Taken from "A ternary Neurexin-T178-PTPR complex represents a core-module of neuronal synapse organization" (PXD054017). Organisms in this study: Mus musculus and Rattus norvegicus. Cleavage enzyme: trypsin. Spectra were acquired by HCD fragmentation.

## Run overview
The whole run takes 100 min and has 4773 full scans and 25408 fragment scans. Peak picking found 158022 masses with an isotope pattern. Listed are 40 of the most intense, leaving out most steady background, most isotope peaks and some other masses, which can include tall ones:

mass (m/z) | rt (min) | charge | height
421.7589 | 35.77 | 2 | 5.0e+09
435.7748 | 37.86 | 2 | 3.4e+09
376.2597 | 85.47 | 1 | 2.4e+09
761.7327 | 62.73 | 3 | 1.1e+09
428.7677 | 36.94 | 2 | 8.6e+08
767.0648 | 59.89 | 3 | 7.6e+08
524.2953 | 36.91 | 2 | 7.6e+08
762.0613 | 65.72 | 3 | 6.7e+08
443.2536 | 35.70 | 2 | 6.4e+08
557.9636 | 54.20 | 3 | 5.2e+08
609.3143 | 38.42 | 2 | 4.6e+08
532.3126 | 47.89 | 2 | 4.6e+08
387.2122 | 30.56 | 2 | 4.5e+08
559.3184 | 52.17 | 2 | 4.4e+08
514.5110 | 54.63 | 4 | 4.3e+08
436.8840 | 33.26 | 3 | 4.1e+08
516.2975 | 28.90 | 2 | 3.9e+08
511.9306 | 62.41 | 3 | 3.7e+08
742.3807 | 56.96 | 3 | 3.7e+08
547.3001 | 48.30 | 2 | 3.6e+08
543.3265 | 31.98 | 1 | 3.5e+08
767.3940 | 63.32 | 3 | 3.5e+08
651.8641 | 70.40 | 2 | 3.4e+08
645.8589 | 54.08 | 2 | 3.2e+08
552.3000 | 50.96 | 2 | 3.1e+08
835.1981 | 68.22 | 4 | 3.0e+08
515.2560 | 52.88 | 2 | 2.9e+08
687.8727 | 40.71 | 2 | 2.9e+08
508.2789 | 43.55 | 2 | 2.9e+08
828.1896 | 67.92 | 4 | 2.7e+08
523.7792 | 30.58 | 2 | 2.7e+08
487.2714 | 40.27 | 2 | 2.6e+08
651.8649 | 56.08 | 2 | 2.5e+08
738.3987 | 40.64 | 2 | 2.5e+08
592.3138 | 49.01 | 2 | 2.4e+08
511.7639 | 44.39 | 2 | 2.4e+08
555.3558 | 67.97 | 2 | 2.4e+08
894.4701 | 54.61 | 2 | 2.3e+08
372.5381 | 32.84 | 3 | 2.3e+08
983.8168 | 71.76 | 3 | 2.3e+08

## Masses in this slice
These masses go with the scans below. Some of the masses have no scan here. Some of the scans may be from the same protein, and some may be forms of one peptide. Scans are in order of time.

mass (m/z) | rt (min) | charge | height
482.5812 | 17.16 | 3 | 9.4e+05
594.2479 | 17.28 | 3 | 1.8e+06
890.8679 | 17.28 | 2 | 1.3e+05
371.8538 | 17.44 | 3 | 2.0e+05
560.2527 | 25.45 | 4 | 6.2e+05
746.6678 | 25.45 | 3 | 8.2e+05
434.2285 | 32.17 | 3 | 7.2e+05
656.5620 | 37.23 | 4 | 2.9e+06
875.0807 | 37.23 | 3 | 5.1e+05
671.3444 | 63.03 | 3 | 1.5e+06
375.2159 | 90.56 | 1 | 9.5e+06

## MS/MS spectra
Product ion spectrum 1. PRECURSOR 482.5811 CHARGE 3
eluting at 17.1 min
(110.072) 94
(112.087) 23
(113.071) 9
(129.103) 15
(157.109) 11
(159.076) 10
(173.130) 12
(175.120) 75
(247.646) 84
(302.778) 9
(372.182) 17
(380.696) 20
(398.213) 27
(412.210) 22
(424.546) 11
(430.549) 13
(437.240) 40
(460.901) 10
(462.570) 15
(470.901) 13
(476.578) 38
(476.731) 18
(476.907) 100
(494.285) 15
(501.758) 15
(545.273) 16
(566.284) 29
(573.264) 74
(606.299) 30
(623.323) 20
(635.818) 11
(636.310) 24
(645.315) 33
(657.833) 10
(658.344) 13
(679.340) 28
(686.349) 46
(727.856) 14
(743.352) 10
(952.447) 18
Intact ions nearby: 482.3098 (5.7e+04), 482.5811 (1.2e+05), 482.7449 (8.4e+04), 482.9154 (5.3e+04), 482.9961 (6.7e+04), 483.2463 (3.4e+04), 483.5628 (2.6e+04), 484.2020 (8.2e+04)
Matched peaks: 175.120 is y1 | 494.285 is y3 | 247.646 is y3(2+) | 623.323 is y4 | 380.696 is y5(2+) | 437.240 is y6(2+) | 501.758 is y7(2+) | 566.284 is y8(2+) | 159.076 is b2 | 573.264 is b5 | 686.349 is b6 | 412.210 is b7(2+) | 952.447 is b8 | 476.731 is b8(2+) | 636.310 is b10(2+) | 157.109 is y1-H2O | 606.299 is y4-NH3 | 743.352 is y5-NH3 | 372.182 is y5-NH3(2+) | 635.818 is y9-NH3(2+) | 679.340 is y10-NH3(2+) | 545.273 is a5 | 476.578 is prec-H2O(3+) | 476.907 is prec-NH3(3+) | 110.072 is immonium H | 112.087 is immonium R-NH3
Best match: ASREEIHEYRR
Match confidence: 99%
Other possibilities: none close
Protein: Alpha-internexin (Ina, P23565, Rattus norvegicus)

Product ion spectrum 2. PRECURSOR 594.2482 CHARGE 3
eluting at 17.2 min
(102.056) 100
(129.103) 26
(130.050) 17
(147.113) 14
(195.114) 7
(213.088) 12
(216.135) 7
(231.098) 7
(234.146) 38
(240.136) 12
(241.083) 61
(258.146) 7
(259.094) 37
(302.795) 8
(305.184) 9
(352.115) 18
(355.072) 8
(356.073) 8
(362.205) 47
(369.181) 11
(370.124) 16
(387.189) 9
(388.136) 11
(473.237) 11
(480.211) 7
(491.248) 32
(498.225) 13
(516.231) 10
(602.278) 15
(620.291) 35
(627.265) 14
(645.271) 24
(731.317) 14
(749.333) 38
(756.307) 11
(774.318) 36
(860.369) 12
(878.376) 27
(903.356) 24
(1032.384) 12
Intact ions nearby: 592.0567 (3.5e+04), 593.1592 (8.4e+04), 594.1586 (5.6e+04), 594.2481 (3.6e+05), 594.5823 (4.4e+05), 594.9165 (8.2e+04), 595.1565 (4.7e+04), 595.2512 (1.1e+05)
Matched peaks: 147.113 is y1 | 234.146 is y2 | 305.184 is y3 | 362.205 is y4 | 491.248 is y5 | 620.291 is y6 | 749.333 is y7 | 878.376 is y8 | 258.146 is b2 | 387.189 is b3 | 516.231 is b4 | 645.271 is b5 | 774.318 is b6 | 903.356 is b7 | 129.103 is y1-H2O | 216.135 is y2-H2O | 473.237 is y5-H2O | 602.278 is y6-H2O | 731.317 is y7-H2O | 860.369 is y8-H2O | 240.136 is b2-H2O | 369.181 is b3-H2O | 498.225 is b4-H2O | 627.265 is b5-H2O | 756.307 is b6-H2O | 231.098 is internal EE-CO | 241.083 is internal EE-H2O | 259.094 is internal EE | 370.124 is internal EEE-H2O | 388.136 is internal EEE | 102.056 is immonium E
Best match: KEEEEEEEEEEGASK
Match confidence: 98%
Other possibilities: none close
Protein: Alpha-internexin (Ina, P23565, Rattus norvegicus)

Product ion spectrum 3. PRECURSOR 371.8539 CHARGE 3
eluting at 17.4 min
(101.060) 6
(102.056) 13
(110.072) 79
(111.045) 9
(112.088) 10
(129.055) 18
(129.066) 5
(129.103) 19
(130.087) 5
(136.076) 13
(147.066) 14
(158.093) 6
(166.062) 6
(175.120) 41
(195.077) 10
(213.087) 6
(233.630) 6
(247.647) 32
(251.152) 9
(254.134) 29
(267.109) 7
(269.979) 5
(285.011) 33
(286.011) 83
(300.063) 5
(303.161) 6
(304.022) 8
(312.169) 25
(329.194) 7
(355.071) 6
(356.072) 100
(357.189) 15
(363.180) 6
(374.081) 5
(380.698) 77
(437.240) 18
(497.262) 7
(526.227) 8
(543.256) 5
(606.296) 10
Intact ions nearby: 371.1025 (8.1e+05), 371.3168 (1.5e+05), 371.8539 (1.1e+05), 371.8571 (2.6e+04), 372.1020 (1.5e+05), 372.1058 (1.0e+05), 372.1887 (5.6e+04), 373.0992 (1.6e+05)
Matched peaks: 175.120 is y1 | 247.647 is y3(2+) | 312.169 is y4(2+) | 380.698 is y5(2+) | 254.134 is y5(3+) | 437.240 is y6(2+) | 158.093 is y1-NH3 | 303.161 is y4-H2O(2+) | 102.056 is a1 | 213.087 is a2 | 251.152 is internal IH | 267.109 is internal HE | 543.256 is internal IHEY | 110.072 is immonium H | 112.088 is immonium R-NH3 | 136.076 is immonium Y
Best match: EE[Dehydrated]IHEYRR
Match confidence: 45%
Other possibilities: E[Dehydrated]EIHEYRR, 45%
Too few site-determining ions to place the modification firmly.
Protein: Alpha-internexin (Ina, P23565, Rattus norvegicus)

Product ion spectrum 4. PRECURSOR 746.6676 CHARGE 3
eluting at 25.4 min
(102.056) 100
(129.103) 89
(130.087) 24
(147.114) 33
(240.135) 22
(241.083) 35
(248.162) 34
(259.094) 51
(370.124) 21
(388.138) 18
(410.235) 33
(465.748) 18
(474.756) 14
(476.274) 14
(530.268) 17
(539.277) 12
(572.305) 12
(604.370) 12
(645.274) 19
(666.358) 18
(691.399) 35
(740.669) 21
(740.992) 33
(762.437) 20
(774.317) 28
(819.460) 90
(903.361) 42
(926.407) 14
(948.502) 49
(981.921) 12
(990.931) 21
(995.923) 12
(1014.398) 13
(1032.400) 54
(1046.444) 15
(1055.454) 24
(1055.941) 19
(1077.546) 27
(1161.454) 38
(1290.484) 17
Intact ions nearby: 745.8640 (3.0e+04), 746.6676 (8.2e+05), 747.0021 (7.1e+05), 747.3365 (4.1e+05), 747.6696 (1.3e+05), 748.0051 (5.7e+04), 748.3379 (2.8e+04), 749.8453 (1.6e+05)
Compared with scan 2, this peptide measures about 457.26 Da heavier. The peaks in common include that scan's b5, b6, b7 and y1. Shifted by that mass: scan 2's y2 to 691.399 (y6 here), y3 to 762.437 (y7 here), y4 to 819.460 (y8 here), y5 to 948.502 (y9 here), y6 to 1077.546 (y10 here).
Matched peaks: 147.114 is y1 | 248.162 is y2 | 476.274 is y4 | 604.370 is y5 | 691.399 is y6 | 762.437 is y7 | 819.460 is y8 | 410.235 is y8(2+) | 948.502 is y9 | 474.756 is y9(2+) | 1077.546 is y10 | 539.277 is y10(2+) | 926.407 is y16(2+) | 990.931 is y17(2+) | 1055.454 is y18(2+) | 645.274 is b5 | 774.317 is b6 | 903.361 is b7 | 1032.400 is b8 | 1161.454 is b9 | 1290.484 is b10 | 995.923 is b17(2+) | 1046.444 is b18(2+) | 129.103 is y1-H2O | 130.087 is y1-NH3 | 465.748 is y9-H2O(2+) | 530.268 is y10-H2O(2+) | 981.921 is y17-H2O(2+) | 240.135 is b2-H2O | 1014.398 is b8-H2O | 740.669 is prec-H2O(3+) | 740.992 is prec-NH3(3+) | 241.083 is internal EE-H2O | 259.094 is internal EE | 370.124 is internal EEE-H2O | 388.138 is internal EEE | 102.056 is immonium E
Best match: KEEEEEEEEEEGASKEVTK
Match confidence: 99%
Other possibilities: none close
Protein: Alpha-internexin (Ina, P23565, Rattus norvegicus)

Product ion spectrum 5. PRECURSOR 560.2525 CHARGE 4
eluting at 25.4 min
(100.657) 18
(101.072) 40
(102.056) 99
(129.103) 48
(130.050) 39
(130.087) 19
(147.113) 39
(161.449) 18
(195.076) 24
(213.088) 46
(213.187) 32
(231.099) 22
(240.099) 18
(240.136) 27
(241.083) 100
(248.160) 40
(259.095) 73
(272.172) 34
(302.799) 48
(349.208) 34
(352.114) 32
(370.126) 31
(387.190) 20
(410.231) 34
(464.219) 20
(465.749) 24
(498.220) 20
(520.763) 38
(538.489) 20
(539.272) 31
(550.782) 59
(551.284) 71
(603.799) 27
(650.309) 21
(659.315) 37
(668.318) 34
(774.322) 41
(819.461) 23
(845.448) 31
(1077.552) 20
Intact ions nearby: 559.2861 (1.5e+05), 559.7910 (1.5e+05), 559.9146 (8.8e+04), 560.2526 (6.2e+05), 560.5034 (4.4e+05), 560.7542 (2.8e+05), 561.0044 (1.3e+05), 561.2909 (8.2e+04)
The same neutral mass as scan 4, in a different charge state and at about the same time. Shared peaks include scan 4's b6, y1, y2, y8, y8(2+), y10 and y10(2+).
Matched peaks: 147.113 is y1 | 248.160 is y2 | 819.461 is y8 | 410.231 is y8(2+) | 1077.552 is y10 | 539.272 is y10(2+) | 603.799 is y11(2+) | 668.318 is y12(2+) | 387.190 is b3 | 774.322 is b6 | 129.103 is y1-H2O | 130.087 is y1-NH3 | 465.749 is y9-H2O(2+) | 659.315 is y12-H2O(2+) | 240.136 is b2-H2O | 498.220 is b4-H2O | 102.056 is immonium E
Best match: KEEEEEEEEEEGASKEVTK
Match confidence: 90%
Other possibilities: none close
Protein: Alpha-internexin (Ina, P23565, Rattus norvegicus)

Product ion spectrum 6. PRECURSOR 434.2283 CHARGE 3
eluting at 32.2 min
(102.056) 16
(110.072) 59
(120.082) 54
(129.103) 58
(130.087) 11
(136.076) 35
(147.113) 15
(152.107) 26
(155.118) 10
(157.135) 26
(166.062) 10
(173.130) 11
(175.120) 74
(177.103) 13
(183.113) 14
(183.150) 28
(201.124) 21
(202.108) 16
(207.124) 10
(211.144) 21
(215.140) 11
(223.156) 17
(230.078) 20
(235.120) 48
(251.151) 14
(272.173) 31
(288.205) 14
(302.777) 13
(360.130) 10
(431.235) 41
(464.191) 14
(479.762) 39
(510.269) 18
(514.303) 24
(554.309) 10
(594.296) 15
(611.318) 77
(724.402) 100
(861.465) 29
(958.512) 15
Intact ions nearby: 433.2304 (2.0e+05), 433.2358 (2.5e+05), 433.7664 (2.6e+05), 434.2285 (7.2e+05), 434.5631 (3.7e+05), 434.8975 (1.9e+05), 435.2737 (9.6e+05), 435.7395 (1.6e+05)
Matched peaks: 175.120 is y1 | 510.269 is y4 | 611.318 is y5 | 724.402 is y6 | 861.465 is y7 | 431.235 is y7(2+) | 958.512 is y8 | 479.762 is y8(2+) | 594.296 is y10(2+) | 201.124 is a2 | 207.124 is internal PH-CO | 215.140 is internal IT | 223.156 is internal HI-CO | 230.078 is internal DN | 235.120 is internal PH | 251.151 is internal HI | 464.191 is internal DNPH | 110.072 is immonium H | 136.076 is immonium Y
Best match: IDNPHITYTAR
Match confidence: 99%
Other possibilities: none close
Protein: Leucine-rich repeat neuronal protein 1 (Lrrn1, Q61809, Mus musculus)

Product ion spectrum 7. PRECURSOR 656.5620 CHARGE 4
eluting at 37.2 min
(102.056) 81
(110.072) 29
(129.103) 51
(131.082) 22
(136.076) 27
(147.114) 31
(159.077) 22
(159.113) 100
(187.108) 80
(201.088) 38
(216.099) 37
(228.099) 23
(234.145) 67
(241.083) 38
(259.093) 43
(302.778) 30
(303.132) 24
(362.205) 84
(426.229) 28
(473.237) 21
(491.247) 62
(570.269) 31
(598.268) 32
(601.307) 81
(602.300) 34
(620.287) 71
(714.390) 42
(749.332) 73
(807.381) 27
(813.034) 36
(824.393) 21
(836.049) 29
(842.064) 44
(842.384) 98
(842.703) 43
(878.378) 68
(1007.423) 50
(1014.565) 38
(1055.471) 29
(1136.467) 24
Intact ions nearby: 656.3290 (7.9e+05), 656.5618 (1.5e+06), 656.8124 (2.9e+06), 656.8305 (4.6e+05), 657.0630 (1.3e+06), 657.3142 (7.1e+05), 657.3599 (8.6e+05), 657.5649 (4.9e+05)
Compared with scan 2, this peptide measures about 842.50 Da heavier. Shared peaks include that scan's y1, y2, y4, y5, y6, y7 and y8.
Matched peaks: 147.114 is y1 | 234.145 is y2 | 362.205 is y4 | 491.247 is y5 | 620.287 is y6 | 749.332 is y7 | 878.378 is y8 | 1007.423 is y9 | 1136.467 is y10 | 813.034 is y22(3+) | 842.064 is y23(3+) | 187.108 is b2 | 129.103 is y1-H2O | 473.237 is y5-H2O | 159.113 is a2 | 131.082 is internal SA-CO | 159.077 is internal SA | 216.099 is internal SAG | 241.083 is internal EE-H2O | 259.093 is internal EE | 303.132 is internal SSAG | 102.056 is immonium E
Best match: VSSAGLSLKKEEEEEEEEEEGASK
Match confidence: 90%
Other possibilities: none close
Protein: Alpha-internexin (Ina, P23565, Rattus norvegicus)

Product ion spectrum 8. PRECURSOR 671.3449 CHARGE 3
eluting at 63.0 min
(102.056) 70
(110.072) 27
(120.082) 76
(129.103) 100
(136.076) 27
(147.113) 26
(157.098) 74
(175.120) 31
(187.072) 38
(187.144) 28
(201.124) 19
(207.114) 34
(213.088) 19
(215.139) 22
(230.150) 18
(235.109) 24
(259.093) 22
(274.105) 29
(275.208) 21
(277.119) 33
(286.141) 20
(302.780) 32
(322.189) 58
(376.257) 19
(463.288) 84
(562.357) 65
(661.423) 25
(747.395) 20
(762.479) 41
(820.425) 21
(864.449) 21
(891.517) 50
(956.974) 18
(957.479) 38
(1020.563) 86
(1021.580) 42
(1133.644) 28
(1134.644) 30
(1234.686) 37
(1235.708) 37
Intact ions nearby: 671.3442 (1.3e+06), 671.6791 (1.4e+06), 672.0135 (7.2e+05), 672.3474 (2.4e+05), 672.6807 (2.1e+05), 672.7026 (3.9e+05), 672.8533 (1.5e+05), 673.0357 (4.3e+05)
Matched peaks: 147.113 is y1 | 275.208 is y2 | 376.257 is y3 | 463.288 is y4 | 562.357 is y5 | 661.423 is y6 | 762.479 is y7 | 891.517 is y8 | 1020.563 is y9 | 1133.644 is y10 | 1234.686 is y11 | 820.425 is y14(2+) | 956.974 is y17(2+) | 157.098 is b2 | 286.141 is b3 | 129.103 is a2 | 187.072 is internal GE | 187.144 is internal TL-CO | 201.124 is internal TV | 207.114 is internal SF-CO | 215.139 is internal TL | 230.150 is internal TK | 235.109 is internal SF | 259.093 is internal EE | 274.105 is internal GES | 277.119 is internal FE | 102.056 is immonium E | 120.082 is immonium F | 957.479 is y17(2+) 13C | 1134.644 is y10 13C
Best match: VGESFEETLEETVVSTKK
Match confidence: 99%
Other possibilities: none close
Protein: Alpha-internexin (Ina, P23565, Rattus norvegicus)

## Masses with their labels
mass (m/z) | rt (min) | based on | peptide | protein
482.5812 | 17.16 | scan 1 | ASREEIHEYRR | Ina
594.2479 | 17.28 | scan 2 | KEEEEEEEEEEGASK | Ina
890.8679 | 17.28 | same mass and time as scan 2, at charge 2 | KEEEEEEEEEEGASK | Ina
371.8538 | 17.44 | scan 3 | EE[Dehydrated]IHEYRR (site uncertain) | Ina
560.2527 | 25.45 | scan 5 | KEEEEEEEEEEGASKEVTK | Ina
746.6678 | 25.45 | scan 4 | KEEEEEEEEEEGASKEVTK | Ina
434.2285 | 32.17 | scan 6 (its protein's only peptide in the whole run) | IDNPHITYTAR | Lrrn1 (rests on one peptide)
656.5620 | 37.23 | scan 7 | VSSAGLSLKKEEEEEEEEEEGASK | Ina
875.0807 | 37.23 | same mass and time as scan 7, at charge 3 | VSSAGLSLKKEEEEEEEEEEGASK | Ina
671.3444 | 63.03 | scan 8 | VGESFEETLEETVVSTKK | Ina
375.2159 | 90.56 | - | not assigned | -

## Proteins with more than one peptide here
- Scans 1, 2, 3, 4, 5, 7 and 8: 6 peptides of Alpha-internexin (Ina, P23565, Rattus norvegicus). These scans cover residues 307-317, 439-466 and 471-488 of its 505 residues.